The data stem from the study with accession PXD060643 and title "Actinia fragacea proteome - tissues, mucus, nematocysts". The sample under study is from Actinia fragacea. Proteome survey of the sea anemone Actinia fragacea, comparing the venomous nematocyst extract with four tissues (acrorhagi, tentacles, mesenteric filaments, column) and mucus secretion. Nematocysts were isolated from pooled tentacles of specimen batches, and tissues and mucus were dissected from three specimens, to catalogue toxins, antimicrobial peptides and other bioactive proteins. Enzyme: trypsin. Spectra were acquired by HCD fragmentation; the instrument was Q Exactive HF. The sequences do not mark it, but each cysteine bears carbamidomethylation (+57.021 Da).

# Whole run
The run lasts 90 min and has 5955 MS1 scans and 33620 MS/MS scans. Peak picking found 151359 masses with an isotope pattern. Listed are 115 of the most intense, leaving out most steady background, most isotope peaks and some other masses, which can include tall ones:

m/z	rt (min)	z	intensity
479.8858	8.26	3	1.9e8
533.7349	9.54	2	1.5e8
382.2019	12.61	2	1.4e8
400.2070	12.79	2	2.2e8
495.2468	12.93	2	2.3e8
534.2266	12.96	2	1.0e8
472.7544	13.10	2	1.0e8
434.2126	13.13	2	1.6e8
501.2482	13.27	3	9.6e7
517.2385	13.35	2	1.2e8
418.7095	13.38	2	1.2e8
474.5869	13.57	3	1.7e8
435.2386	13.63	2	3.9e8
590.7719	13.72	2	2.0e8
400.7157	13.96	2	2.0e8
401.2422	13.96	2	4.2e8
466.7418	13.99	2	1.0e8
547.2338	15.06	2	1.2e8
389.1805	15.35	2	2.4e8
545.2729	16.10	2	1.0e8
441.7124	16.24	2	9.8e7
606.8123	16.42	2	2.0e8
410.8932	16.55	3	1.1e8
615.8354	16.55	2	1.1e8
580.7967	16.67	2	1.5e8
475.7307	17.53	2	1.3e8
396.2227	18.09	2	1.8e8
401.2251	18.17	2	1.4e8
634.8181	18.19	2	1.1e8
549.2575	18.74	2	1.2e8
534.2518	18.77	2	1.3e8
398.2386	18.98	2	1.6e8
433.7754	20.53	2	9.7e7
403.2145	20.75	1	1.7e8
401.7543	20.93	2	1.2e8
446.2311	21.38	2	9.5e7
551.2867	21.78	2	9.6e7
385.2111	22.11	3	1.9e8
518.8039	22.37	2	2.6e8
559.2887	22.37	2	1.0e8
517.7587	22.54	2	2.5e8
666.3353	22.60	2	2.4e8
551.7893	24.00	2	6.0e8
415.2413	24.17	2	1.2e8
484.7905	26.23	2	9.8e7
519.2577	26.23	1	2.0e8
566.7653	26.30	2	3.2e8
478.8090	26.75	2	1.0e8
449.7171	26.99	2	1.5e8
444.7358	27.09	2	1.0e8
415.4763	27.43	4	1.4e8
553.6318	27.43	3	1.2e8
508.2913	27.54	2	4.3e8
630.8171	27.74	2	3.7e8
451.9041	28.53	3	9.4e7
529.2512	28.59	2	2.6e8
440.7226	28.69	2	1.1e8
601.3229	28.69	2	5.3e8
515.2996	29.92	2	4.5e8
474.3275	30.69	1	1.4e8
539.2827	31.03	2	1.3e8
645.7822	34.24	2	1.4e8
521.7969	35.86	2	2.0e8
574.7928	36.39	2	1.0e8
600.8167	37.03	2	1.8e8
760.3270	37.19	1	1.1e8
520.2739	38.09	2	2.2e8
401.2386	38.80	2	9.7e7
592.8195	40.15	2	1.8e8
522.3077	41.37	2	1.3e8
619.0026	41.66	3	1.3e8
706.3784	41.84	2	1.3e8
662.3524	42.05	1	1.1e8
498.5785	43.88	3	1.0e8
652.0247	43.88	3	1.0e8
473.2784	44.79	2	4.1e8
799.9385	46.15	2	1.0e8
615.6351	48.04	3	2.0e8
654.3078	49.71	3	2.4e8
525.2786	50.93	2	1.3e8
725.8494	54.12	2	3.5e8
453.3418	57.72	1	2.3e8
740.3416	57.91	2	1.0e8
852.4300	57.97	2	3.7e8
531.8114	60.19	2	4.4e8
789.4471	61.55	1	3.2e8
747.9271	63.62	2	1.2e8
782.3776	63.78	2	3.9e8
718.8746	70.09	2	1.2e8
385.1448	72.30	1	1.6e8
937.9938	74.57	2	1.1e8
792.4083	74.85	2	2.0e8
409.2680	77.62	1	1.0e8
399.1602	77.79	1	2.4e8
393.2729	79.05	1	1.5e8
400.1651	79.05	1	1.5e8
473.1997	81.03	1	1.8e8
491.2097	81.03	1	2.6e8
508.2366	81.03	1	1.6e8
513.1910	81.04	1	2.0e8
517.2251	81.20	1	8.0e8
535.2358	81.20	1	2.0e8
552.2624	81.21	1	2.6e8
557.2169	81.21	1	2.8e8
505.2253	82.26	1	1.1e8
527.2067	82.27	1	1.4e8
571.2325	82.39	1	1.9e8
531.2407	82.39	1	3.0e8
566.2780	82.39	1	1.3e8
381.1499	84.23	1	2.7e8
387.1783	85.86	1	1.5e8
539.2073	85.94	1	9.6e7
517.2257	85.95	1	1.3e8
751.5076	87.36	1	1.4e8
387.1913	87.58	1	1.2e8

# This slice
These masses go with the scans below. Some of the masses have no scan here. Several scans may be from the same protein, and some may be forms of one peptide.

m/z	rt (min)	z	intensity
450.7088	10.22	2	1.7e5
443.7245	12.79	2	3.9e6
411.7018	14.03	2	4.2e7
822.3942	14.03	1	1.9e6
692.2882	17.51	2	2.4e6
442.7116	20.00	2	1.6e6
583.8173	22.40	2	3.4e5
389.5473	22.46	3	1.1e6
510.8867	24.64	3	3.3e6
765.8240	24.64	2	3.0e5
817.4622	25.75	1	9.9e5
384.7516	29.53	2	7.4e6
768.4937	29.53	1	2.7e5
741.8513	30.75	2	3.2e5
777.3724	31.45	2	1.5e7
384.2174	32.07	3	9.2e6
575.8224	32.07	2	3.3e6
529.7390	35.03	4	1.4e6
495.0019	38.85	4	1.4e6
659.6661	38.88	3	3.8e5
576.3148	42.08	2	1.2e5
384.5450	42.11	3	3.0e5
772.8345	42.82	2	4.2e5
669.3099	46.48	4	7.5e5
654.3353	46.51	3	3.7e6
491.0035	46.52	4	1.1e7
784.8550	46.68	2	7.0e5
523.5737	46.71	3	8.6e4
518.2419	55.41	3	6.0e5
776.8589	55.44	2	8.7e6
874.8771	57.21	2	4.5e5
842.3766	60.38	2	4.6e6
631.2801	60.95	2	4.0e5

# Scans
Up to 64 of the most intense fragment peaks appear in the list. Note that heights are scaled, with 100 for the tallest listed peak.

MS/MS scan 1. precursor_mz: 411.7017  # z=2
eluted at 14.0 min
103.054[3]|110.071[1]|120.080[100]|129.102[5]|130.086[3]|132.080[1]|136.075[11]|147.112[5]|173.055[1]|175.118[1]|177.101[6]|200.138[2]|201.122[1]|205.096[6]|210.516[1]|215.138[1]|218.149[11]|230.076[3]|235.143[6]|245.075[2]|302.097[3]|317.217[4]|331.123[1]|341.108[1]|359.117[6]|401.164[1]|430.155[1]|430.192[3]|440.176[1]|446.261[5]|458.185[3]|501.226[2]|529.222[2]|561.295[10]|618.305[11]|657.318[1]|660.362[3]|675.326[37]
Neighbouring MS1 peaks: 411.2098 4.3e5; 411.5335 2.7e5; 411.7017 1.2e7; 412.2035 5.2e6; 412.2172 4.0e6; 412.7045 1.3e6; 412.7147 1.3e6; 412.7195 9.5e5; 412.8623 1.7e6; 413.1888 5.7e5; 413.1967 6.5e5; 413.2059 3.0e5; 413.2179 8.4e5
Ion assignments: Imm-F = 120.080, y1-H2O = 129.102, y1-NH3 = 130.086, y1 = 147.112, int. GD = 173.055, a2 = 177.101, y2-H2O = 200.138, y2-NH3 = 201.122, b2 = 205.096, y2 = 218.149, int. GGD = 230.076, int. DE = 245.075, int. GDE = 302.097, y3 = 317.217, int. GGDE = 359.117, int. GDEV = 401.164, y4 = 446.261, y6 = 618.305, y7-H2O = 657.318, y7 = 675.326
Proposed sequence: FGGDEVAK
Certainty: 99%

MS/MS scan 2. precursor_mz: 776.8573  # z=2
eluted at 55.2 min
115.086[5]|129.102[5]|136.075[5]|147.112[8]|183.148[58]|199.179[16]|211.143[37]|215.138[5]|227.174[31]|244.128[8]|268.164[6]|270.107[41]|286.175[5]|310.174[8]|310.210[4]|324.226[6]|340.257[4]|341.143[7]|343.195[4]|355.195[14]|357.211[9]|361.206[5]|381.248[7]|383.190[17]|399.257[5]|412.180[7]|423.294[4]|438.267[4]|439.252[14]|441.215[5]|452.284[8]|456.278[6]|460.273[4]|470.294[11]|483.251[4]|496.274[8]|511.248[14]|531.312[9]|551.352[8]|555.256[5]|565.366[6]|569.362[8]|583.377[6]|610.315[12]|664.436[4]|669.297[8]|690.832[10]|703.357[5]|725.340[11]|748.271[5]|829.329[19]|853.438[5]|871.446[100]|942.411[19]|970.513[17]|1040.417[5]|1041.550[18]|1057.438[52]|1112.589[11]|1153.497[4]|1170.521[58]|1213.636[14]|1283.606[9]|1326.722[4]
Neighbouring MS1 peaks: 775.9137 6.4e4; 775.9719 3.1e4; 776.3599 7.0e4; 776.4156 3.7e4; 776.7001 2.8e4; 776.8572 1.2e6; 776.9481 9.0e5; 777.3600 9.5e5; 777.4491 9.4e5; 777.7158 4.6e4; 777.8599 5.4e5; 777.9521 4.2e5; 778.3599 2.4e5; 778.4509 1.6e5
Ion assignments: y1-H2O = 129.102, Imm-Y = 136.075, y1 = 147.112, b3 = 270.107, y2 = 310.174, int. PII = 324.226, a4 = 355.195, b4 = 383.190, int. DPII = 439.252, y3 = 441.215, b5 = 496.274, y4 = 555.256, y5 = 669.297, y11(2+) = 690.832, y6 = 829.329, y7 = 942.411, y8-NH3 = 1040.417, y8 = 1057.438, y9-NH3 = 1153.497, y9 = 1170.521, y10 = 1283.606
Proposed sequence: GDPIIDLCNNMYK
Certainty: 99%

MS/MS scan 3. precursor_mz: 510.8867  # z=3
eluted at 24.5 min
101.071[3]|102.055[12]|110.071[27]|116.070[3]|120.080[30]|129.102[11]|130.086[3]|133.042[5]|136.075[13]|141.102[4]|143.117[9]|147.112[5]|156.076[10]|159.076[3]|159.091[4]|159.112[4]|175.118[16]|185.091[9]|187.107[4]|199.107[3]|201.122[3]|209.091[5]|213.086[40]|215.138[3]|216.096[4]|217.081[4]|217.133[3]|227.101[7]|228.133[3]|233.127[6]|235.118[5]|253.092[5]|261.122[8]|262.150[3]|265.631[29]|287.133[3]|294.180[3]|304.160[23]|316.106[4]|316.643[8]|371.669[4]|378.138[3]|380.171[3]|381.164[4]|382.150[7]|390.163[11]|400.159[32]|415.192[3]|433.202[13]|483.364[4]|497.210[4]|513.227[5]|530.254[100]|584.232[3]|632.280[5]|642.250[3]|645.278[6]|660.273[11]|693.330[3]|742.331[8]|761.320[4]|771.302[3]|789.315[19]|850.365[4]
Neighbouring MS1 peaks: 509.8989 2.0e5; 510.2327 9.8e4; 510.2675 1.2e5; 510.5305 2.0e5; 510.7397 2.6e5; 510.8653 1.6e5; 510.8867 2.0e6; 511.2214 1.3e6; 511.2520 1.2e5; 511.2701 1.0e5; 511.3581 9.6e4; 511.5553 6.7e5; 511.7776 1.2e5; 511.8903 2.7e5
Ion assignments: Imm-E = 102.055, Imm-H = 110.071, Imm-F = 120.080, Imm-Y = 136.075, y1 = 175.118, int. PD-CO = 185.091, int. EP-CO = 199.107, int. EP-H2O = 209.091, int. PD = 213.086, int. EP = 227.101, int. PY-CO = 233.127, int. HP = 235.118, int. DH = 253.092, int. PY = 261.122, y4(2+) = 265.631, y2-NH3 = 287.133, y2 = 304.160, y6(2+) = 371.669, b3-H2O = 382.150, int. PYE = 390.163, b3 = 400.159, y3-H2O = 415.192, y3 = 433.202, b4 = 497.210, y4-NH3 = 513.227, y4 = 530.254, a5 = 632.280, y5 = 645.278, b5 = 660.273, y6 = 742.331, a6 = 761.320, b6-H2O = 771.302, b6 = 789.315
Proposed sequence: FDHPYEPDPEER
Certainty: 99%

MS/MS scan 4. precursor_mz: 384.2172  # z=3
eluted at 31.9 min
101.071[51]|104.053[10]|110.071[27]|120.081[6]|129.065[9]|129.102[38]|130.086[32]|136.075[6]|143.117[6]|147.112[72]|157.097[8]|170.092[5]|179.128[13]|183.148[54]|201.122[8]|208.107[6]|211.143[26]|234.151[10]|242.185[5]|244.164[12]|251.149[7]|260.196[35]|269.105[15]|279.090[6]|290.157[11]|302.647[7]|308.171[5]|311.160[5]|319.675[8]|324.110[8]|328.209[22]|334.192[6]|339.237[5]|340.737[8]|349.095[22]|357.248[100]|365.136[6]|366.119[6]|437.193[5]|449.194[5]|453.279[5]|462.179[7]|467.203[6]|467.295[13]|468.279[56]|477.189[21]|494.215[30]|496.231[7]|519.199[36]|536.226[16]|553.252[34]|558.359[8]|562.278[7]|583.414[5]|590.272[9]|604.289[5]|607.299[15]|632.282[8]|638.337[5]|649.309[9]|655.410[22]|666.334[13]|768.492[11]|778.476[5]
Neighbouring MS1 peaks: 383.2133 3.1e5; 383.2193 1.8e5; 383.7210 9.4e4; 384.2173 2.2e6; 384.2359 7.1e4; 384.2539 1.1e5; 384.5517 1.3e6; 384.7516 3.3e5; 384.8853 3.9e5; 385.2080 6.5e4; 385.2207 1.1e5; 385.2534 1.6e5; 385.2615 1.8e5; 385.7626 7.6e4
Ion assignments: Imm-Q = 101.071, Imm-M = 104.053, Imm-H = 110.071, y1-H2O = 129.102, y1-NH3 = 130.086, y1 = 147.112, y3(2+) = 179.128, int. PL-CO = 183.148, int. PL = 211.143, y2-H2O = 242.185, int. HL = 251.149, y2 = 260.196, int. MH = 269.105, int. HLG = 308.171, y6(2+) = 328.209, y3-H2O = 339.237, y3 = 357.248, b3-H2O = 365.136, b3-NH3 = 366.119, y8(2+) = 453.279, y4-H2O = 467.295, y4-NH3 = 468.279, b4 = 496.231, b5-NH3 = 536.226, b5 = 553.252, a6 = 638.337, b6-NH3 = 649.309, y6 = 655.410, b6 = 666.334, y7 = 768.492
Proposed sequence: NMHLGIQPLK
Certainty: 99%

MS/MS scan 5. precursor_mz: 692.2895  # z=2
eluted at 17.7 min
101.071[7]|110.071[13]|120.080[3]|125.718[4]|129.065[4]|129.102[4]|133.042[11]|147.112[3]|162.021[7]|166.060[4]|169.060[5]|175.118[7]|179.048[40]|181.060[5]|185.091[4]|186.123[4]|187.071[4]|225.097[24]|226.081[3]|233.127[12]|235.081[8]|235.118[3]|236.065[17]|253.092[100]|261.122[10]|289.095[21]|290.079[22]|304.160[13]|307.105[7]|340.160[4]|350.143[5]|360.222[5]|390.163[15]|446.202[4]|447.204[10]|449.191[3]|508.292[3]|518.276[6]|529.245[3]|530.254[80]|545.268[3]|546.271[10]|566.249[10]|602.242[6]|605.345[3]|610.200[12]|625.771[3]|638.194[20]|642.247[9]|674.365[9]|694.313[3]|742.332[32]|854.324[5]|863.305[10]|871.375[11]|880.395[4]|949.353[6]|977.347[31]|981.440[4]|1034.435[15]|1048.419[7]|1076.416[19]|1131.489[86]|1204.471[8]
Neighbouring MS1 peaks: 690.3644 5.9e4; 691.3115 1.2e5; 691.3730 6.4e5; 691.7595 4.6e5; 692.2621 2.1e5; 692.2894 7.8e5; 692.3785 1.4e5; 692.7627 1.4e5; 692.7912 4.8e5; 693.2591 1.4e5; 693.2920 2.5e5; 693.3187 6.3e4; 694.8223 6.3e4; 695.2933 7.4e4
Compared with scan 3, the neutral mass is about 147.07 Da lighter. The peaks in common include that scan's y1, y2, y4 and y6. Shifted by that mass: that scan's b3 to 253.092 (b2 here), b4 to 350.143 (b3 here), b6 to 642.247 (b5 here).
Ion assignments: Imm-H = 110.071, y1 = 175.118, a2 = 225.097, int. PY-CO = 233.127, b2-H2O = 235.081, int. HP = 235.118, b2 = 253.092, int. PY = 261.122, y2 = 304.160, b3 = 350.143, int. PYE = 390.163, y4 = 530.254, y9(2+) = 566.249, int. PYEPD = 602.242, y10-H2O(2+) = 625.771, b5 = 642.247, y6 = 742.332, b7 = 854.324, y7 = 871.375, y8 = 1034.435, y9 = 1131.489
Proposed sequence: DHPYEPDPEER
Certainty: 99%

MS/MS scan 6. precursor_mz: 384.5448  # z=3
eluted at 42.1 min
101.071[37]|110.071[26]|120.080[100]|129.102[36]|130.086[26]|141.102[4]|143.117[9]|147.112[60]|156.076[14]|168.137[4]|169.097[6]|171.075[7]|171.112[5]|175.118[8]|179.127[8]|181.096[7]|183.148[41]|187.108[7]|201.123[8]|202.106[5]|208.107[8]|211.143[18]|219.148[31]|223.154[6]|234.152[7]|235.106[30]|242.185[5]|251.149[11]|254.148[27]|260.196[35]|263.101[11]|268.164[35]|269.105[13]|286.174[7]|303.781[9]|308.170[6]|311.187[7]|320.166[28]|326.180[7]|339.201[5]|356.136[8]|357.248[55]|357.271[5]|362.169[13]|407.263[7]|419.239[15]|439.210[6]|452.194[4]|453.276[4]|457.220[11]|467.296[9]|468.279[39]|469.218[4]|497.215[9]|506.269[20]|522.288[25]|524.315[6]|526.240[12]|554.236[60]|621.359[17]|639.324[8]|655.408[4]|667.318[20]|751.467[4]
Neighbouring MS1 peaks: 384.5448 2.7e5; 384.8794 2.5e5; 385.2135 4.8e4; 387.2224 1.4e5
Compared with scan 4, this peptide measures about 0.98 Da heavier. Shared peaks include that scan's y1, y2, y3, y3(2+), y6 and y8(2+). Moved by the same mass: scan 4's b4 to 497.215, b5 to 554.236, b6 to 667.318.
Ion assignments: Imm-Q = 101.071, Imm-H = 110.071, y1-H2O = 129.102, y1-NH3 = 130.086, y1 = 147.112, y3(2+) = 179.127, y2-H2O = 242.185, y2 = 260.196, b5-NH3(2+) = 269.105, int. HLG = 308.170, int. IQP = 339.201, a3 = 356.136, y3 = 357.248, int. MHLG = 439.210, y8(2+) = 453.276, y4-H2O = 467.296, y4-NH3 = 468.279, a4 = 469.218, b4 = 497.215, a5 = 526.240, b5 = 554.236, a6 = 639.324, y6 = 655.408, b6 = 667.318, y7-NH3 = 751.467
Proposed sequence: N[Deamidated]MHLGIQPLK
Certainty: 98%

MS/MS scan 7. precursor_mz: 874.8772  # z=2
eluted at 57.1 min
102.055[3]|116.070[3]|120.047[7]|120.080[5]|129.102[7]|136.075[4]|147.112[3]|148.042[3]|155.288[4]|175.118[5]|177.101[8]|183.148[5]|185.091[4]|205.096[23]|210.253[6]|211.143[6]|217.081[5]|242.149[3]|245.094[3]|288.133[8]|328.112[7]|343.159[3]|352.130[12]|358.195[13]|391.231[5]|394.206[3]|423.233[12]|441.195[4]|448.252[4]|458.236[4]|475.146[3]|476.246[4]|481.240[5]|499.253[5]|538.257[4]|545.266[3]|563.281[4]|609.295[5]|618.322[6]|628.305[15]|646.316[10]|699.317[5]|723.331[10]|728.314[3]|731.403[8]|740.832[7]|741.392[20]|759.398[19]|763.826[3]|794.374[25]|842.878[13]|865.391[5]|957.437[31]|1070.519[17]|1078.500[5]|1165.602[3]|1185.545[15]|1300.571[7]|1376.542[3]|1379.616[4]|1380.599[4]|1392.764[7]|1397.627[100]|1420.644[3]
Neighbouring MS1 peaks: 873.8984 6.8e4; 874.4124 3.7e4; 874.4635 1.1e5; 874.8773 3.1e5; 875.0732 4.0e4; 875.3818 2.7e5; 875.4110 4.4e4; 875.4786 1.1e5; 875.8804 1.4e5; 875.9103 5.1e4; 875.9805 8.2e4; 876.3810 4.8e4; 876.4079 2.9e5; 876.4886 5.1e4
Ion assignments: Imm-F = 120.080, Imm-Y = 136.075, y1 = 175.118, a2 = 177.101, b2 = 205.096, int. M[Oxidation]P = 245.094, b3-CH4SO = 288.133, int. PDD = 328.112, b3 = 352.130, y3 = 423.233, int. PDDL = 441.195, int. M[Oxidation]PDD = 475.146, y4 = 538.257, y5 = 609.295, y12(2+) = 699.317, y6 = 723.331, y13-H2O(2+) = 763.826, y7 = 794.374, p-CH4SO(2+) = 842.878, y8 = 957.437, y9 = 1070.519, y10 = 1185.545, y11 = 1300.571, y12-H2O = 1379.616, y12-NH3 = 1380.599, y12 = 1397.627
Proposed sequence: GFM[Oxidation]PDDLYANADFTR
Certainty: 99%

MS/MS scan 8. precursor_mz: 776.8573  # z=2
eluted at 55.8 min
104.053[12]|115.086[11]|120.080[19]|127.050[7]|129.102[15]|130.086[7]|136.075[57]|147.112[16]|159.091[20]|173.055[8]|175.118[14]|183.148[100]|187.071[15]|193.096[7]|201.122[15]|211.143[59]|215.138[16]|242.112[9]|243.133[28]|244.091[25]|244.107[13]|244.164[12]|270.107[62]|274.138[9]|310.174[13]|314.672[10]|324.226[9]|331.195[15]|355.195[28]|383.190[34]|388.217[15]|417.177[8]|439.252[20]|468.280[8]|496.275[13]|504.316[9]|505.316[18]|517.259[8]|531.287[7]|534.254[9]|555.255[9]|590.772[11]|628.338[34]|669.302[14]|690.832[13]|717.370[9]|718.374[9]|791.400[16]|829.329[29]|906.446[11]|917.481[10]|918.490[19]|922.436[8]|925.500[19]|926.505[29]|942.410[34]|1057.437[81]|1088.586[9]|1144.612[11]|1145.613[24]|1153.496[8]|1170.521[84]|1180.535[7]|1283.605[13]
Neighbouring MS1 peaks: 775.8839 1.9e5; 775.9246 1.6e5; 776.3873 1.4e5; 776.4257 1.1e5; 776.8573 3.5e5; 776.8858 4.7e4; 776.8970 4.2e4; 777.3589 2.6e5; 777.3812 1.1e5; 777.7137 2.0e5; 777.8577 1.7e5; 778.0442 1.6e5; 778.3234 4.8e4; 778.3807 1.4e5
The same precursor as scan 2. The peaks in common include scan 2's y4, y5, y6, y7, y8, y9, y10 and y11(2+).
Ion assignments: Imm-M = 104.053, y1-H2O = 129.102, y1-NH3 = 130.086, Imm-Y = 136.075, y1 = 147.112, b2 = 173.055, int. PI-CO = 183.148, int. PI = 211.143, a3 = 242.112, b3 = 270.107, y2 = 310.174, int. PII = 324.226, a4 = 355.195, b4 = 383.190, int. DPII = 439.252, a5 = 468.280, b5 = 496.275, y4 = 555.255, y5 = 669.302, y11(2+) = 690.832, y6 = 829.329, y7 = 942.410, y8 = 1057.437, y9-NH3 = 1153.496, y9 = 1170.521, y10 = 1283.605
Proposed sequence: GDPIIDLCNNMYK
Certainty: 99%

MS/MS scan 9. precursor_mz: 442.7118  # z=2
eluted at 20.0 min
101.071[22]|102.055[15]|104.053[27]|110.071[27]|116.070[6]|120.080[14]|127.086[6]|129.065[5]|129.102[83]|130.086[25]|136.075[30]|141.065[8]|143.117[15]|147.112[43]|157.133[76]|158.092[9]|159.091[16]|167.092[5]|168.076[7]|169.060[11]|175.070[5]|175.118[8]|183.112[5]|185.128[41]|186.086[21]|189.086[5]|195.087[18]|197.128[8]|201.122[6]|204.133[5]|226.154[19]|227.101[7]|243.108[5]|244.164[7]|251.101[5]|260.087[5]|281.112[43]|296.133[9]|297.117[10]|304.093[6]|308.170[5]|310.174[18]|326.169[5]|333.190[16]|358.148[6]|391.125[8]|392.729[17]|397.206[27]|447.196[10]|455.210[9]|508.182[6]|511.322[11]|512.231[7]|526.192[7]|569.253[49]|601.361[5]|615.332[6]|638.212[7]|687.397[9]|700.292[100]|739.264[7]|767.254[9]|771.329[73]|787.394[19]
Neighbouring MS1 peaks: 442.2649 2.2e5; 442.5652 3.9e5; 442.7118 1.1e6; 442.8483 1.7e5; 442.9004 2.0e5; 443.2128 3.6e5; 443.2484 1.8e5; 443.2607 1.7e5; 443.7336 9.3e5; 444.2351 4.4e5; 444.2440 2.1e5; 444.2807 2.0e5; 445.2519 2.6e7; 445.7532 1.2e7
Ion assignments: Imm-M = 104.053, y1-H2O = 129.102, y1-NH3 = 130.086, Imm-Y = 136.075, y1 = 147.112, a2 = 157.133, b2 = 185.128, int. SY = 251.101, int. GDS = 260.087, int. MGD = 304.093, y2 = 310.174, int. MGDS = 391.125, y3 = 397.206, y4 = 512.231, y5 = 569.253, y6 = 700.292, y7 = 771.329
Proposed sequence: LAMGDSYK
Certainty: 99%

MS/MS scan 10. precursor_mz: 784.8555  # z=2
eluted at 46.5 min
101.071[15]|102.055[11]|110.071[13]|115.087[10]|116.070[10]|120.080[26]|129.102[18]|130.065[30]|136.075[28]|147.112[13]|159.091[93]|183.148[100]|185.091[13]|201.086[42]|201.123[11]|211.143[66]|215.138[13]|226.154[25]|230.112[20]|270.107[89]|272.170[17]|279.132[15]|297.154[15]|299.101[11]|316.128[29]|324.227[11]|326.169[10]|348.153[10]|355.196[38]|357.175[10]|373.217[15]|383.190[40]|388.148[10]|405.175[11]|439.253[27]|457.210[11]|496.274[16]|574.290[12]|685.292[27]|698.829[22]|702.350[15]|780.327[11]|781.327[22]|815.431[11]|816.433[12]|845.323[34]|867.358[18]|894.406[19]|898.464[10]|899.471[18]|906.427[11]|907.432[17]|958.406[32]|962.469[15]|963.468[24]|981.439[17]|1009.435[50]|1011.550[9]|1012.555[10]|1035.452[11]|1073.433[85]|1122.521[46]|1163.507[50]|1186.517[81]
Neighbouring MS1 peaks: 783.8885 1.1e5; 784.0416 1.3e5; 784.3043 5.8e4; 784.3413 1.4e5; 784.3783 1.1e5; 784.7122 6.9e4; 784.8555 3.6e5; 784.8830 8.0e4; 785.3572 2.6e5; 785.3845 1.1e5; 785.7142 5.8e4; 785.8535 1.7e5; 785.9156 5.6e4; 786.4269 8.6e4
Compared with scan 2, the neutral mass is about 16.00 Da heavier. Shared peaks include scan 2's b3, b4, b5 and y1. Moved by the same mass: scan 2's y3 to 457.210, y5 to 685.292, y6 to 845.323, y7 to 958.406, y8 to 1073.433.
Ion assignments: y1-H2O = 129.102, Imm-Y = 136.075, y1 = 147.112, b3 = 270.107, int. PII = 324.227, int. DPI = 326.169, a4 = 355.196, b4 = 383.190, int. DPII = 439.253, y3 = 457.210, b5 = 496.274, y5 = 685.292, y11(2+) = 698.829, y6-CH4SO = 781.327, y6 = 845.323, y7-CH4SO = 894.406, y7 = 958.406, y8-CH4SO = 1009.435, y8 = 1073.433, y9-CH4SO = 1122.521, y9 = 1186.517
Proposed sequence: GDPIIDLCNNM[Oxidation]YK
Certainty: 99%

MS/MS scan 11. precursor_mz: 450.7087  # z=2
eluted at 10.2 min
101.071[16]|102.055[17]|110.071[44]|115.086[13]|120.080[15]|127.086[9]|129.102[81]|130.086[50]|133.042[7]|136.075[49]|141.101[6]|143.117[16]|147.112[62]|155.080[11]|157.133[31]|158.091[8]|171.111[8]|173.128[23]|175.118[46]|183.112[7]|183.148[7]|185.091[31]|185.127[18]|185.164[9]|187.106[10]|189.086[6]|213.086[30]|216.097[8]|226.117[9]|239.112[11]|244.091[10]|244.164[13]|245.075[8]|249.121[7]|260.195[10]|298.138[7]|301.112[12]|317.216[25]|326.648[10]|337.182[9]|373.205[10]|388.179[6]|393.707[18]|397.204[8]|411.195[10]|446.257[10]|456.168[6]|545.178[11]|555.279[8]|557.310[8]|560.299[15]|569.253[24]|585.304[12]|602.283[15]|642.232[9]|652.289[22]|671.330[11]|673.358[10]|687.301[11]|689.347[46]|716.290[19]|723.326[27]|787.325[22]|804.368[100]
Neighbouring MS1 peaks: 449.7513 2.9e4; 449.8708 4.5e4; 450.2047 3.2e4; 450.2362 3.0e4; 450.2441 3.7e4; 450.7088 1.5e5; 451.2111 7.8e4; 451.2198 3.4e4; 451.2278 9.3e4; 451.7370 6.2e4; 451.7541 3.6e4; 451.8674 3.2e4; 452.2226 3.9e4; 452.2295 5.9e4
Relative to scan 9, the neutral mass is about 15.99 Da heavier. Recurring here: scan 9's b2, y1, y3 and y5. Moved by the same mass: that scan's y6 to 716.290, y7 to 787.325.
Ion assignments: y1-H2O = 129.102, y1-NH3 = 130.086, Imm-Y = 136.075, y1 = 147.112, a2 = 157.133, b2 = 185.127, y3 = 397.204, y5 = 569.253, y6-CH4SO = 652.289, y6 = 716.290, y7-CH4SO = 723.326, y7 = 787.325
Proposed sequence: LAM[Oxidation]GDSYK
Certainty: 99%

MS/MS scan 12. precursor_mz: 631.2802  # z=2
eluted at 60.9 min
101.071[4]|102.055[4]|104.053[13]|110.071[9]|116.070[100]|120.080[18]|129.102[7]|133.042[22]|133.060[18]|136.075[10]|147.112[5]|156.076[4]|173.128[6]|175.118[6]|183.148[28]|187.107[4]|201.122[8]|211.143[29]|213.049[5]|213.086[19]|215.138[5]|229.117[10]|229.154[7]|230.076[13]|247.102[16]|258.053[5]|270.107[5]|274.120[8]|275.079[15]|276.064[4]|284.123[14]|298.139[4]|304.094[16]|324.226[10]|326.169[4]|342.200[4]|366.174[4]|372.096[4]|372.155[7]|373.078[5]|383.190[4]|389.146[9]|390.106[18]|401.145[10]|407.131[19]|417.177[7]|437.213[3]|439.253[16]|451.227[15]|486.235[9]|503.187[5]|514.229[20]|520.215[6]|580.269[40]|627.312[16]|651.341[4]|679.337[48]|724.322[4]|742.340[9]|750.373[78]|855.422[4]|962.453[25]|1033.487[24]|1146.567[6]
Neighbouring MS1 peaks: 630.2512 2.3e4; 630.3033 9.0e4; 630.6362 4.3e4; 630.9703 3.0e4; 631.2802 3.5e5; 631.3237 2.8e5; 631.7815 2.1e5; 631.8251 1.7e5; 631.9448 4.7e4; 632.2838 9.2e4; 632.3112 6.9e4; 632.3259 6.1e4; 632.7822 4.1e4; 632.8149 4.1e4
Ion assignments: Imm-M = 104.053, Imm-C(cam) = 133.042, y1 = 133.060, y2-NH3 = 230.076, y2 = 247.102, int. GDP = 270.107, b3 = 304.094, int. PII = 324.226, int. DPI = 326.169, int. IID = 342.200, int. GDPI = 383.190, int. DLC = 389.146, y3-NH3 = 390.106, b4 = 401.145, y3 = 407.131, int. DPII = 439.253, a5 = 486.235, y4-NH3 = 503.187, b5 = 514.229, y4 = 520.215, b6 = 627.312, b7-H2O = 724.322, b7 = 742.340, b8 = 855.422
Proposed sequence: MGDPIIDLCNN
Certainty: 99%

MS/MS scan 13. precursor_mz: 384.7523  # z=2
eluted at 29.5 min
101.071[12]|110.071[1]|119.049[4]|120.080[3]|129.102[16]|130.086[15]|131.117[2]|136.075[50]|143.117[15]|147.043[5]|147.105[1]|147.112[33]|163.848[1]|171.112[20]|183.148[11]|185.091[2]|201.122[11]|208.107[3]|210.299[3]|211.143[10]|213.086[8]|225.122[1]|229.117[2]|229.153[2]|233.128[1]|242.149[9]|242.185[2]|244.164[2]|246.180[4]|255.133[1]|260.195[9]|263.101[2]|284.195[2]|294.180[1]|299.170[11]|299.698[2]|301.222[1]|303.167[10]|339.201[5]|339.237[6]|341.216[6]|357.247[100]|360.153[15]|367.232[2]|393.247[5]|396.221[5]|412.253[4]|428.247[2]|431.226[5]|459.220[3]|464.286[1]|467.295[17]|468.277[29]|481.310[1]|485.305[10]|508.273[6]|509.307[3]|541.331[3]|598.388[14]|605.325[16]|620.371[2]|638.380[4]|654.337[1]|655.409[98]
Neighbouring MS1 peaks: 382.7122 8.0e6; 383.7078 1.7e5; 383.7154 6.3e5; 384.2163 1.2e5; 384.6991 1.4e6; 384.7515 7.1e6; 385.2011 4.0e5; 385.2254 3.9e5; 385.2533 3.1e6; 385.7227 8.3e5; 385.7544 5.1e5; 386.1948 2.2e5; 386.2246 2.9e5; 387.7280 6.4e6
Against scan 4, this peptide measures about 382.14 Da lighter. Shared peaks include that scan's y1, y2, y3 and y6. Moved by the same mass: scan 4's b5 to 171.112 (b2 here), b6 to 284.195 (b3 here).
Ion assignments: Imm-Q = 101.071, y1-H2O = 129.102, y1-NH3 = 130.086, a2 = 143.117, y1 = 147.112, b2 = 171.112, int. PL-CO = 183.148, int. PL = 211.143, int. IQ = 242.149, y2-H2O = 242.185, y2 = 260.195, b3 = 284.195, int. GIQ = 299.170, y5(2+) = 299.698, int. IQP = 339.201, y3-H2O = 339.237, y3 = 357.247, int. GIQP = 396.221, b4 = 412.253, y4-H2O = 467.295, y4-NH3 = 468.277, a5 = 481.310, y4 = 485.305, b5 = 509.307, y5 = 598.388, y6-NH3 = 638.380, y6 = 655.409
Proposed sequence: LGIQPLK
Certainty: 99%

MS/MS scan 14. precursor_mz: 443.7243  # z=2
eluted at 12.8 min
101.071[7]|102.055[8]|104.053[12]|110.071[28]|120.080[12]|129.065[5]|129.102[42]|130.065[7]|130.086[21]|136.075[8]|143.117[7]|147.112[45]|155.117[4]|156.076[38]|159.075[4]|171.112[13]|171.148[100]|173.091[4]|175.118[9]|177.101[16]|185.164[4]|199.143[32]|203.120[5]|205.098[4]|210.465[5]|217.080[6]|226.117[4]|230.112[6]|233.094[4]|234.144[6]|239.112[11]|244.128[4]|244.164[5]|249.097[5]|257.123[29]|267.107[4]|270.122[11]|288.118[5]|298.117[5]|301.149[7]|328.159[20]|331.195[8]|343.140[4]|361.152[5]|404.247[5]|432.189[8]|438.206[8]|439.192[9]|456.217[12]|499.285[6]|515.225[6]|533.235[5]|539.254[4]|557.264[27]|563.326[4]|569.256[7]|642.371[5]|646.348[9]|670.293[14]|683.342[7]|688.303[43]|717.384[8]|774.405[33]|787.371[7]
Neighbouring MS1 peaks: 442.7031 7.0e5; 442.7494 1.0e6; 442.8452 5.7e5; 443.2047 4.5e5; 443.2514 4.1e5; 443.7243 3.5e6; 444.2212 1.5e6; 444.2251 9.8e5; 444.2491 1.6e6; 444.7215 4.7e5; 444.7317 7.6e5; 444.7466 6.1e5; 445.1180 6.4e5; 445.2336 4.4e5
Ion assignments: Imm-Q = 101.071, Imm-M = 104.053, Imm-H = 110.071, y1 = 156.076, a2 = 171.148, int. AT = 173.091, b2 = 199.143, int. MT-CO = 205.098, int. TQ = 230.112, int. MT = 233.094, y2-H2O = 239.112, y2 = 257.123, int. TQA = 301.149, y3 = 328.159, int. MTQ-H2O = 343.140, int. MTQ = 361.152, int. MTQA = 432.189, y4-H2O = 438.206, y4-NH3 = 439.192, y4 = 456.217, y5-H2O = 539.254, y5 = 557.264, y6-H2O = 670.293, y6 = 688.303, y7 = 787.371
Proposed sequence: VVMTQATH
Certainty: 99%

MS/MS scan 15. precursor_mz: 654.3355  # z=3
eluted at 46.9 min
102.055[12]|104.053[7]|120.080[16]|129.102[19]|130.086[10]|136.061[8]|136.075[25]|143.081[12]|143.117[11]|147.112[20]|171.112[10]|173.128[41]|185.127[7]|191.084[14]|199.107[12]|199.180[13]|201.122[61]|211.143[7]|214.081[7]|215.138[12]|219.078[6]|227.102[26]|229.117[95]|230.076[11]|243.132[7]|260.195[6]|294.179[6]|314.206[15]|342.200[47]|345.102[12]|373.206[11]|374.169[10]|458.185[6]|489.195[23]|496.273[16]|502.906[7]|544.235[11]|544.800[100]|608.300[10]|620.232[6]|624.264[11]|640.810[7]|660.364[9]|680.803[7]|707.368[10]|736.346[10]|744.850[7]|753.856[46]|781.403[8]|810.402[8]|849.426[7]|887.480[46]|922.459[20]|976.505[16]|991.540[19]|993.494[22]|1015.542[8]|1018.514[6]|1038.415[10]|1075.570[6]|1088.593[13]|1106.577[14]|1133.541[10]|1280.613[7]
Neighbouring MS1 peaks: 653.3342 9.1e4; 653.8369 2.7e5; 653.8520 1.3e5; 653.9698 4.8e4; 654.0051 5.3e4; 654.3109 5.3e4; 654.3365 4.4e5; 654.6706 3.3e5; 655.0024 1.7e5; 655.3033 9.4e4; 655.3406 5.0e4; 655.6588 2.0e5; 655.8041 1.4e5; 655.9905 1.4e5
Ion assignments: Imm-E = 102.055, Imm-M = 104.053, Imm-F = 120.080, y1-H2O = 129.102, y1-NH3 = 130.086, int. AA = 143.081, y1 = 147.112, int. AI = 185.127, int. PE-CO = 199.107, a2 = 201.122, int. IP = 211.143, int. EI-CO = 215.138, int. PE = 227.102, b2 = 229.117, int. EI = 243.132, y2 = 260.195, a3 = 314.206, b3 = 342.200, int. PEF = 374.169, int. PEFD = 489.195, int. PEFDM = 620.232, y12(2+) = 640.810, y14-H2O(2+) = 744.850, y14(2+) = 753.856, y15(2+) = 810.402, y9 = 887.480, y17-H2O(2+) = 922.459, y10 = 1018.514, y11 = 1133.541, y12 = 1280.613
Proposed sequence: VEIIPEFDMPGHGHAAIK
Certainty: 99%

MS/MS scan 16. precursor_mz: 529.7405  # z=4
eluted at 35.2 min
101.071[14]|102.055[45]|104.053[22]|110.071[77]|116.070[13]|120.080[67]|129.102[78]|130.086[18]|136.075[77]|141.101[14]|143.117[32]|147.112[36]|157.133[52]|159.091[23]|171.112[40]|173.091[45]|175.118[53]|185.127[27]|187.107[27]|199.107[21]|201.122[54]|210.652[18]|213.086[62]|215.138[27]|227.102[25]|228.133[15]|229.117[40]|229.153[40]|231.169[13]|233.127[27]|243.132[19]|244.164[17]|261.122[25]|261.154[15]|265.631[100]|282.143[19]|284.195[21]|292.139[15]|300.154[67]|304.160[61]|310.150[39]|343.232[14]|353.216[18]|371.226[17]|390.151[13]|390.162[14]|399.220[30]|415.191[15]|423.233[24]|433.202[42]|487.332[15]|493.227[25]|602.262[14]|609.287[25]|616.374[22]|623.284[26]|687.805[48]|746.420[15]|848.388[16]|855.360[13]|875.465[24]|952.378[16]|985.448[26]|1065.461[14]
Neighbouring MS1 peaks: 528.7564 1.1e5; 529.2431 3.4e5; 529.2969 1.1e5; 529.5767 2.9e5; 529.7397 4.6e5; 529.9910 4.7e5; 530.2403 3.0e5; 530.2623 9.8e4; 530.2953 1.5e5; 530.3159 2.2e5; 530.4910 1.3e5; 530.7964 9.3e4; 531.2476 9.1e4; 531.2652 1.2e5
Against scan 3, the neutral mass is about 585.29 Da heavier. Recurring here: that scan's y1, y2, y3 and y4(2+). Shifted by that mass: scan 3's b3 to 985.448 (b8 here).
Ion assignments: Imm-E = 102.055, Imm-H = 110.071, Imm-F = 120.080, Imm-Y = 136.075, b2 = 173.091, y1 = 175.118, y4(2+) = 265.631, b3-H2O = 292.139, y2 = 304.160, b3 = 310.150, int. PYE = 390.162, y3-H2O = 415.191, b4 = 423.233, y3 = 433.202, b8(2+) = 493.227, b10(2+) = 623.284, b11(2+) = 687.805, b7 = 848.388, b8 = 985.448
Proposed sequence: ATHLYFDHPYEPDPEER
Certainty: 99%

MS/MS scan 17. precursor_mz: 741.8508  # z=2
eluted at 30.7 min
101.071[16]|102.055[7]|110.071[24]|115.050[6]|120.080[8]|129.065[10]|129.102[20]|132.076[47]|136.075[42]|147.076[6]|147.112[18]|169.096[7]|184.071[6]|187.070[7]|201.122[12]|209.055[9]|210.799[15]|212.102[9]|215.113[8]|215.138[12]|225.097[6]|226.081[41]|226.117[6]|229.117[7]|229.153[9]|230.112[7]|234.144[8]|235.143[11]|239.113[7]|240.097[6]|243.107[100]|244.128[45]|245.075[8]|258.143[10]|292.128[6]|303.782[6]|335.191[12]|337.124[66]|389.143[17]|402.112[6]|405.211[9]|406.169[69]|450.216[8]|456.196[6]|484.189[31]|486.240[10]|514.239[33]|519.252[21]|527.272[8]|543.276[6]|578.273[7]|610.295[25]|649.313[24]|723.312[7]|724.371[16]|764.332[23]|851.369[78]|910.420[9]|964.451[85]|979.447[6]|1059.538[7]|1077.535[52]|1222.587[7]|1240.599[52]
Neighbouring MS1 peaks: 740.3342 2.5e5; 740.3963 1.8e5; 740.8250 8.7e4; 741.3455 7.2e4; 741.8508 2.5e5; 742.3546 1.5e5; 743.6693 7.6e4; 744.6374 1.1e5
Ion assignments: Imm-Q = 101.071, y1-H2O = 129.102, Imm-Y = 136.075, y1 = 147.112, int. DA = 187.070, int. LS = 201.122, a2 = 215.113, b2-H2O = 225.097, b2-NH3 = 226.081, y2 = 234.144, b2 = 243.107, int. QY = 292.128, y3 = 335.191, b3-NH3 = 389.143, int. QYL = 405.211, b3 = 406.169, y4 = 450.216, b4 = 519.252, y5 = 578.273, y6 = 649.313, y7 = 764.332, y8 = 851.369, y9 = 964.451, y10 = 1077.535, y11-H2O = 1222.587, y11 = 1240.599
Proposed sequence: NQYLLSDAQDTSK
Certainty: 99%

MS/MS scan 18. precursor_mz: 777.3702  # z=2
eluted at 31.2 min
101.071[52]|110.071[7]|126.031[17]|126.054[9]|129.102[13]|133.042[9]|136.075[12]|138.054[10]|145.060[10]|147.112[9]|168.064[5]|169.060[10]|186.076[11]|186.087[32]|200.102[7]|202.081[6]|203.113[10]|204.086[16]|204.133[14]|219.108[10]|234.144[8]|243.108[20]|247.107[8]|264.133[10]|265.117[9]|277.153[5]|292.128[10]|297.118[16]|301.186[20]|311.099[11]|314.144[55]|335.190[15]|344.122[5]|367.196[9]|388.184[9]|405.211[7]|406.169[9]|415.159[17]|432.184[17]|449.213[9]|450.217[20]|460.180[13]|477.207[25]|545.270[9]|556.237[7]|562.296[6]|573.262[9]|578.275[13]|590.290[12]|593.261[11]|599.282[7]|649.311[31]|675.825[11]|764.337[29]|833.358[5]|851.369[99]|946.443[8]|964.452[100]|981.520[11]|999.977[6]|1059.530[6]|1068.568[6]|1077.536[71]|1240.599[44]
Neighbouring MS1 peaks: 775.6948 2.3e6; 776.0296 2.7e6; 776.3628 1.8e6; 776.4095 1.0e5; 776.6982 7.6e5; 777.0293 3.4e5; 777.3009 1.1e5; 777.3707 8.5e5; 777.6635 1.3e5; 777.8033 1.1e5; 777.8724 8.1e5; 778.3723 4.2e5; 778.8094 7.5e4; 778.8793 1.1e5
Against scan 17, this peptide measures about 71.04 Da heavier. The peaks in common include that scan's y4, y5, y6, y7, y8, y9, y10 and y11. Shifted by that mass: that scan's b2 to 314.144 (b3 here), b3 to 477.207 (b4 here), b4 to 590.290 (b5 here).
Ion assignments: Imm-Q = 101.071, y1-H2O = 129.102, Imm-Y = 136.075, y1 = 147.112, b2-NH3 = 169.060, b2 = 186.087, int. AQ = 200.102, y2 = 234.144, int. NQ = 243.108, int. QY-CO = 264.133, int. YL = 277.153, int. QY = 292.128, b3-NH3 = 297.118, b3 = 314.144, y3 = 335.190, int. QYL = 405.211, int. NQY = 406.169, a4 = 449.213, y4 = 450.217, b4-NH3 = 460.180, b4 = 477.207, a5 = 562.296, b5-NH3 = 573.262, y5 = 578.275, b5 = 590.290, y6 = 649.311, y12-H2O(2+) = 675.825, y7 = 764.337, y8-H2O = 833.358, y8 = 851.369, y9-H2O = 946.443, y9 = 964.452, y10-H2O = 1059.530, y10 = 1077.536, y11 = 1240.599
Proposed sequence: ANQYLLSDAQDTSK
Certainty: 99%

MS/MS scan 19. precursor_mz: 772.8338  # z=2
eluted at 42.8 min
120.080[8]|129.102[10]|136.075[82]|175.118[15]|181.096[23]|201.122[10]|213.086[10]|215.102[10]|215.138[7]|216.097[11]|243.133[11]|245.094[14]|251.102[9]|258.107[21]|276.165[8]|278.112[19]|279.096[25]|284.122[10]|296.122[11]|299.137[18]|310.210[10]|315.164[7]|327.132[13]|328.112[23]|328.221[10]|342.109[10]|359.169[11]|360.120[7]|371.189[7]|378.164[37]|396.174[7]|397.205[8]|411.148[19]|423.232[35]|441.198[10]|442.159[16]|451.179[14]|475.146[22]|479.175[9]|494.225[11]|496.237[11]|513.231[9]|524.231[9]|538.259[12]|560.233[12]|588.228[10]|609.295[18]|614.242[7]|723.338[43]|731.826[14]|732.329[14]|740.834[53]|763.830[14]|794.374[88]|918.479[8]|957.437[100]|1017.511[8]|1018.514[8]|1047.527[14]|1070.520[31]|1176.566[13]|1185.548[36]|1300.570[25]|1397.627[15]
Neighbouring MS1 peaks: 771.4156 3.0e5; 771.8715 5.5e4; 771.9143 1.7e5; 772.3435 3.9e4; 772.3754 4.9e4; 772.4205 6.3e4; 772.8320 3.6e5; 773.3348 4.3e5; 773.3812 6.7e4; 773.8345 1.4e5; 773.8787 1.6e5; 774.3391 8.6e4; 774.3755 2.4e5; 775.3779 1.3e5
Relative to scan 7, this peptide measures about 204.09 Da lighter. The peaks in common include scan 7's y5, y6, y7, y8, y9, y10, y11 and y12.
Ion assignments: Imm-F = 120.080, Imm-Y = 136.075, y1 = 175.118, b2-CH4SO = 181.096, int. PD = 213.086, b2 = 245.094, y2 = 276.165, b3-CH4SO = 296.122, int. PDD = 328.112, b3-H2O = 342.109, b3 = 360.120, b4-CH4SO = 411.148, y3 = 423.232, int. PDDL = 441.198, b4 = 475.146, b5-CH4SO = 524.231, y4 = 538.259, a5 = 560.233, b5 = 588.228, y5 = 609.295, y6 = 723.338, p-CH4SO(2+) = 740.834, p-H2O(2+) = 763.830, y7 = 794.374, y8 = 957.437, y9 = 1070.520, y10 = 1185.548, y11 = 1300.570, y12 = 1397.627
Proposed sequence: M[Oxidation]PDDLYANADFTR
Certainty: 98%

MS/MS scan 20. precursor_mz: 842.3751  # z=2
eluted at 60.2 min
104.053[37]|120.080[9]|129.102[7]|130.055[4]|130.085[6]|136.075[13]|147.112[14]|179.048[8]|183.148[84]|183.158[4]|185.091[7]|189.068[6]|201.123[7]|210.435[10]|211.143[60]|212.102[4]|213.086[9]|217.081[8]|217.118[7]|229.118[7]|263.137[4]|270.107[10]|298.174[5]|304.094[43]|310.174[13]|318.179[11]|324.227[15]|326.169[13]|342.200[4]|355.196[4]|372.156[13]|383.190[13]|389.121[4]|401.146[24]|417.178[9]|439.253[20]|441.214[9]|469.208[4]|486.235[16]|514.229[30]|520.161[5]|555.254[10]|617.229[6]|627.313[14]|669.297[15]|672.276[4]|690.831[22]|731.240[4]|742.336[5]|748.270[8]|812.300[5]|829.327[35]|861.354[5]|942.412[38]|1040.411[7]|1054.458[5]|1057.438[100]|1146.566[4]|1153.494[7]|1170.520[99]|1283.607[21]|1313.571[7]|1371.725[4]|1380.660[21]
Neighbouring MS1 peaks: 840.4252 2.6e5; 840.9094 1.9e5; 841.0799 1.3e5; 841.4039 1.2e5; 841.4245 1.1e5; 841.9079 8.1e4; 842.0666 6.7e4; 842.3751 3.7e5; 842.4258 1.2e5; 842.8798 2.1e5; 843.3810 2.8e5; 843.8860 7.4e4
Relative to scan 2, the neutral mass is about 131.04 Da heavier. The peaks in common include scan 2's y4, y5, y6, y7, y8, y9, y10 and y11(2+). Shifted by that mass: scan 2's b3 to 401.146 (b4 here), b4 to 514.229 (b5 here), b5 to 627.313 (b6 here).
Ion assignments: Imm-M = 104.053, y1-H2O = 129.102, y1-NH3 = 130.085, Imm-Y = 136.075, y1 = 147.112, int. PI-CO = 183.148, int. DP-CO = 185.091, b2 = 189.068, int. ID-CO = 201.123, int. PI = 211.143, int. DP = 213.086, int. ID = 229.118, int. GDP = 270.107, b3 = 304.094, y2 = 310.174, int. PII = 324.227, int. DPI = 326.169, int. IID = 342.200, int. GDPI = 383.190, int. CNN = 389.121, b4 = 401.146, int. DPII = 439.253, y3 = 441.214, a5 = 486.235, b5 = 514.229, int. CNNM = 520.161, y4 = 555.254, b6 = 627.313, y5 = 669.297, y11(2+) = 690.831, b7 = 742.336, y6-NH3 = 812.300, y6 = 829.327, y7 = 942.412, y8-NH3 = 1040.411, y8 = 1057.438, y9-NH3 = 1153.494, y9 = 1170.520, y10 = 1283.607, y11 = 1380.660
Proposed sequence: MGDPIIDLCNNMYK
Certainty: 99%

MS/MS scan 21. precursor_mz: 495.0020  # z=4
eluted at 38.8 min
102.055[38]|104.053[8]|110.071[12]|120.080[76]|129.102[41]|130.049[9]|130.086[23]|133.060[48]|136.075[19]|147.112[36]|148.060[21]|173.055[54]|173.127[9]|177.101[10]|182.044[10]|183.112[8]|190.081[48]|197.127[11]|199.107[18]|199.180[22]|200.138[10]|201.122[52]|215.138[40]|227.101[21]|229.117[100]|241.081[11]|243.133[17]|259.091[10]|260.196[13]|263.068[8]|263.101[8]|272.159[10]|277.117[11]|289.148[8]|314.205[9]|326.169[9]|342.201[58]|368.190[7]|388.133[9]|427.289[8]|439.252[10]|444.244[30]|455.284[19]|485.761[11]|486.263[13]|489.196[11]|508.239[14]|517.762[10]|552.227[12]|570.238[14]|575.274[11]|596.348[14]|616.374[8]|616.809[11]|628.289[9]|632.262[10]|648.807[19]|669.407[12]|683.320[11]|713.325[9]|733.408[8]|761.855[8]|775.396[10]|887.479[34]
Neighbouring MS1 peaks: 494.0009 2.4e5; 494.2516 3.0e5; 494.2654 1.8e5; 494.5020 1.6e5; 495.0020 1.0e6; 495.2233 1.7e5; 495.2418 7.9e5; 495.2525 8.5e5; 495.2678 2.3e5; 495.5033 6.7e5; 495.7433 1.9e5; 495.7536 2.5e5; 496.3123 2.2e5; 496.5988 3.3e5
Against scan 15, this peptide measures about 15.99 Da heavier. Shared peaks include that scan's b2, b3, y1, y2 and y9. Shifted by that mass, divided by the ion's charge: that scan's y12(2+) to 648.807, y14(2+) to 761.855.
Ion assignments: Imm-E = 102.055, Imm-M = 104.053, Imm-H = 110.071, Imm-F = 120.080, y1-H2O = 129.102, y1-NH3 = 130.086, y1 = 147.112, int. PE-CO = 199.107, a2 = 201.122, int. EI-CO = 215.138, int. PE = 227.101, b2 = 229.117, int. EI = 243.133, y2 = 260.196, int. DM[Oxidation] = 263.068, int. FD = 263.101, int. EF = 277.117, a3 = 314.205, b3 = 342.201, a4 = 427.289, y9(2+) = 444.244, b4 = 455.284, y10-CH4SO(2+) = 485.761, y10-CH4SO(2+) isotope = 486.263, int. PEFD = 489.196, y14(3+) = 508.239, y10(2+) = 517.762, y11(2+) = 575.274, y6 = 596.348, y12-CH4SO(2+) = 616.809, y12(2+) = 648.807, y13(2+) = 713.325, y7 = 733.408, y14(2+) = 761.855, y9 = 887.479
Proposed sequence: VEIIPEFDM[Oxidation]PGHGHAAIK
Certainty: 99%

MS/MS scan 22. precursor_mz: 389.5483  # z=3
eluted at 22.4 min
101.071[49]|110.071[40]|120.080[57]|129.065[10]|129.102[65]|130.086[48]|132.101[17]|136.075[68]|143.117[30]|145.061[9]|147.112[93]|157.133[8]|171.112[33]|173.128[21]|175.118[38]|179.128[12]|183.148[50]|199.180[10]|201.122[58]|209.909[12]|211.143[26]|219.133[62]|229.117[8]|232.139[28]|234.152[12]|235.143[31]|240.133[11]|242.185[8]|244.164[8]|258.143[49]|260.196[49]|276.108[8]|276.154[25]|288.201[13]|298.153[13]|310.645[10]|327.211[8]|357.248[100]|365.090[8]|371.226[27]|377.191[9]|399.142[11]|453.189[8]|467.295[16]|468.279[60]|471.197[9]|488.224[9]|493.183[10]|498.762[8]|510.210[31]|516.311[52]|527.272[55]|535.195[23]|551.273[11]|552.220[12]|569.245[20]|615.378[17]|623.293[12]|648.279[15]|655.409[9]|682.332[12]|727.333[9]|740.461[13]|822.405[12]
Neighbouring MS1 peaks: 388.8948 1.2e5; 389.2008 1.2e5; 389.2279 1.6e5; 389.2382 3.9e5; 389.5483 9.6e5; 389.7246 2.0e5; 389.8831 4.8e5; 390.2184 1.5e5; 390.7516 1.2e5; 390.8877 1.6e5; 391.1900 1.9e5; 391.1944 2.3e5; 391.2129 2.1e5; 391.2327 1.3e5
Against scan 4, this peptide measures about 15.99 Da heavier. Shared peaks include scan 4's y1, y2, y3, y3(2+) and y6. Shifted by that mass: that scan's b5 to 569.245, b6 to 682.332.
Ion assignments: Imm-Q = 101.071, Imm-H = 110.071, y1-H2O = 129.102, y1-NH3 = 130.086, y1 = 147.112, y3(2+) = 179.128, y2-H2O = 242.185, y2 = 260.196, y3 = 357.248, b3 = 399.142, y4-H2O = 467.295, y4-NH3 = 468.279, b5-NH3 = 552.220, b5 = 569.245, y6 = 655.409, b6 = 682.332
Proposed sequence: NM[Oxidation]HLGIQPLK
Certainty: 98%

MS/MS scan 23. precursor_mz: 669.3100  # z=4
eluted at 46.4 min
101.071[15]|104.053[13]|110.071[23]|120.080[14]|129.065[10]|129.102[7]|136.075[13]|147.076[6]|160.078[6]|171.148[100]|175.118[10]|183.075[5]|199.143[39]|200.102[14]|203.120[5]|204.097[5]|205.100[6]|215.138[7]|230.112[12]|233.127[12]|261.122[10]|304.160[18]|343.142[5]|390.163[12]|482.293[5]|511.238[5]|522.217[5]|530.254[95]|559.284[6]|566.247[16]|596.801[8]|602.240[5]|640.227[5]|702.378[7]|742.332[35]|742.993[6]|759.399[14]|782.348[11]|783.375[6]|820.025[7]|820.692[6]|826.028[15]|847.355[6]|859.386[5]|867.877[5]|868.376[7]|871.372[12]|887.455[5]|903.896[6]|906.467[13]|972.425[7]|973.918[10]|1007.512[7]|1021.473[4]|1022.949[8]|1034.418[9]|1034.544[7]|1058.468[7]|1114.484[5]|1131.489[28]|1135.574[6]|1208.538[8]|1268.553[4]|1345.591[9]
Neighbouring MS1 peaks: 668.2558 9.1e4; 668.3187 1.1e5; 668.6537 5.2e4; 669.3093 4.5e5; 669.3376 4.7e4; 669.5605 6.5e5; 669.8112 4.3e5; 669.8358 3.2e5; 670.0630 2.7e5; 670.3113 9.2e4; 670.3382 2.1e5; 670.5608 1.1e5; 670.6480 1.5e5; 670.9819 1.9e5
Compared with scan 3, the neutral mass is about 1143.57 Da heavier. Recurring here: that scan's y1, y2, y4 and y6.
Ion assignments: Imm-Q = 101.071, Imm-M = 104.053, Imm-H = 110.071, Imm-F = 120.080, Imm-Y = 136.075, a2 = 171.148, y1 = 175.118, b2 = 199.143, int. QA = 200.102, int. TQ = 230.112, int. PY-CO = 233.127, int. PY = 261.122, y2 = 304.160, int. PYE = 390.163, y4 = 530.254, b5 = 559.284, y9(2+) = 566.247, int. PYEPD = 602.240, y6 = 742.332, y19(3+) = 782.348, y20(3+) = 826.028, y13(2+) = 847.355, y7 = 871.372, y14(2+) = 903.896, y15(2+) = 972.425, y16(2+) = 1022.949, y17(2+) = 1058.468, y9 = 1131.489, y10 = 1268.553
Proposed sequence: VVMTQATHLYFDHPYEPDPEER
Certainty: 99%

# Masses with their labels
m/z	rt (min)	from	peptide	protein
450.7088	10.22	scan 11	LAM[Oxidation]GDSYK	beta-N-acetylhexosaminidase (A0A6P8IF06)
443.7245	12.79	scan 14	VVMTQATH	beta-N-acetylhexosaminidase (A0A6P8IF06)
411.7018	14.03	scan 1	FGGDEVAK	beta-N-acetylhexosaminidase (A0A6P8IF06)
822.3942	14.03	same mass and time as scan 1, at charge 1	FGGDEVAK	beta-N-acetylhexosaminidase (A0A6P8IF06)
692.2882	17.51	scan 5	DHPYEPDPEER	beta-N-acetylhexosaminidase (A0A6P8IF06)
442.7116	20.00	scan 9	LAMGDSYK	beta-N-acetylhexosaminidase (A0A6P8IF06)
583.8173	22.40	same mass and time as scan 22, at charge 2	NM[Oxidation]HLGIQPLK	beta-N-acetylhexosaminidase (A0A6P8IF06)
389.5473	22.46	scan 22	NM[Oxidation]HLGIQPLK	beta-N-acetylhexosaminidase (A0A6P8IF06)
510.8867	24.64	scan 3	FDHPYEPDPEER	beta-N-acetylhexosaminidase (A0A6P8IF06)
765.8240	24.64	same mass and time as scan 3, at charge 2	FDHPYEPDPEER	beta-N-acetylhexosaminidase (A0A6P8IF06)
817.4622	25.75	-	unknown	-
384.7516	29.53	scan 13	LGIQPLK	beta-N-acetylhexosaminidase (A0A6P8IF06)
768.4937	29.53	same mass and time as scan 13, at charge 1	LGIQPLK	beta-N-acetylhexosaminidase (A0A6P8IF06)
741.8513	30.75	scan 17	NQYLLSDAQDTSK	beta-N-acetylhexosaminidase (A0A6P8IF06)
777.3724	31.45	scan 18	ANQYLLSDAQDTSK	beta-N-acetylhexosaminidase (A0A6P8IF06)
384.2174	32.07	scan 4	NMHLGIQPLK	beta-N-acetylhexosaminidase (A0A6P8IF06)
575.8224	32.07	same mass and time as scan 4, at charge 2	NMHLGIQPLK	beta-N-acetylhexosaminidase (A0A6P8IF06)
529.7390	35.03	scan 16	ATHLYFDHPYEPDPEER	beta-N-acetylhexosaminidase (A0A6P8IF06)
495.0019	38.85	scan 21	VEIIPEFDM[Oxidation]PGHGHAAIK	beta-N-acetylhexosaminidase (A0A6P8IF06)
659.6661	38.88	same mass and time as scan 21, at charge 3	VEIIPEFDM[Oxidation]PGHGHAAIK	beta-N-acetylhexosaminidase (A0A6P8IF06)
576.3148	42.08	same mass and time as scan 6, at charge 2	N[Deamidated]MHLGIQPLK	beta-N-acetylhexosaminidase (A0A6P8IF06)
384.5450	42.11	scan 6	N[Deamidated]MHLGIQPLK	beta-N-acetylhexosaminidase (A0A6P8IF06)
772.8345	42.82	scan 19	M[Oxidation]PDDLYANADFTR	beta-N-acetylhexosaminidase (A0A6P8IF06)
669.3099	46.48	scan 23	VVMTQATHLYFDHPYEPDPEER	beta-N-acetylhexosaminidase (A0A6P8IF06)
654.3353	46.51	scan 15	VEIIPEFDMPGHGHAAIK	beta-N-acetylhexosaminidase (A0A6P8IF06)
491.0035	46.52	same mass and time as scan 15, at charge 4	VEIIPEFDMPGHGHAAIK	beta-N-acetylhexosaminidase (A0A6P8IF06)
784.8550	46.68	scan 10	GDPIIDLCNNM[Oxidation]YK	beta-N-acetylhexosaminidase (A0A6P8IF06)
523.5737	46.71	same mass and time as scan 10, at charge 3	GDPIIDLCNNM[Oxidation]YK	beta-N-acetylhexosaminidase (A0A6P8IF06)
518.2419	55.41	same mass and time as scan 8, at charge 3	GDPIIDLCNNMYK	beta-N-acetylhexosaminidase (A0A6P8IF06)
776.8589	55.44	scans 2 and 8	GDPIIDLCNNMYK	beta-N-acetylhexosaminidase (A0A6P8IF06)
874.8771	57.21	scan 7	GFM[Oxidation]PDDLYANADFTR	beta-N-acetylhexosaminidase (A0A6P8IF06)
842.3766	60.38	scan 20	MGDPIIDLCNNMYK	beta-N-acetylhexosaminidase (A0A6P8IF06)
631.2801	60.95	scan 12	MGDPIIDLCNN	beta-N-acetylhexosaminidase (A0A6P8IF06)

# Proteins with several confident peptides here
- Scans 1, 2, 3, 4, 5, 6, 7, 8, 9, 10, 11, 12, 13, 14, 15, 16, 17, 18, 19, 20, 21, 22 and 23: 17 peptides of beta-N-acetylhexosaminidase (LOC116300351, A0A6P8IF06, Actinia tenebrosa). These scans cover residues 440-457, 467-488, 520-529, 533-540, 640-661 and 677-705 of its 1791 residues.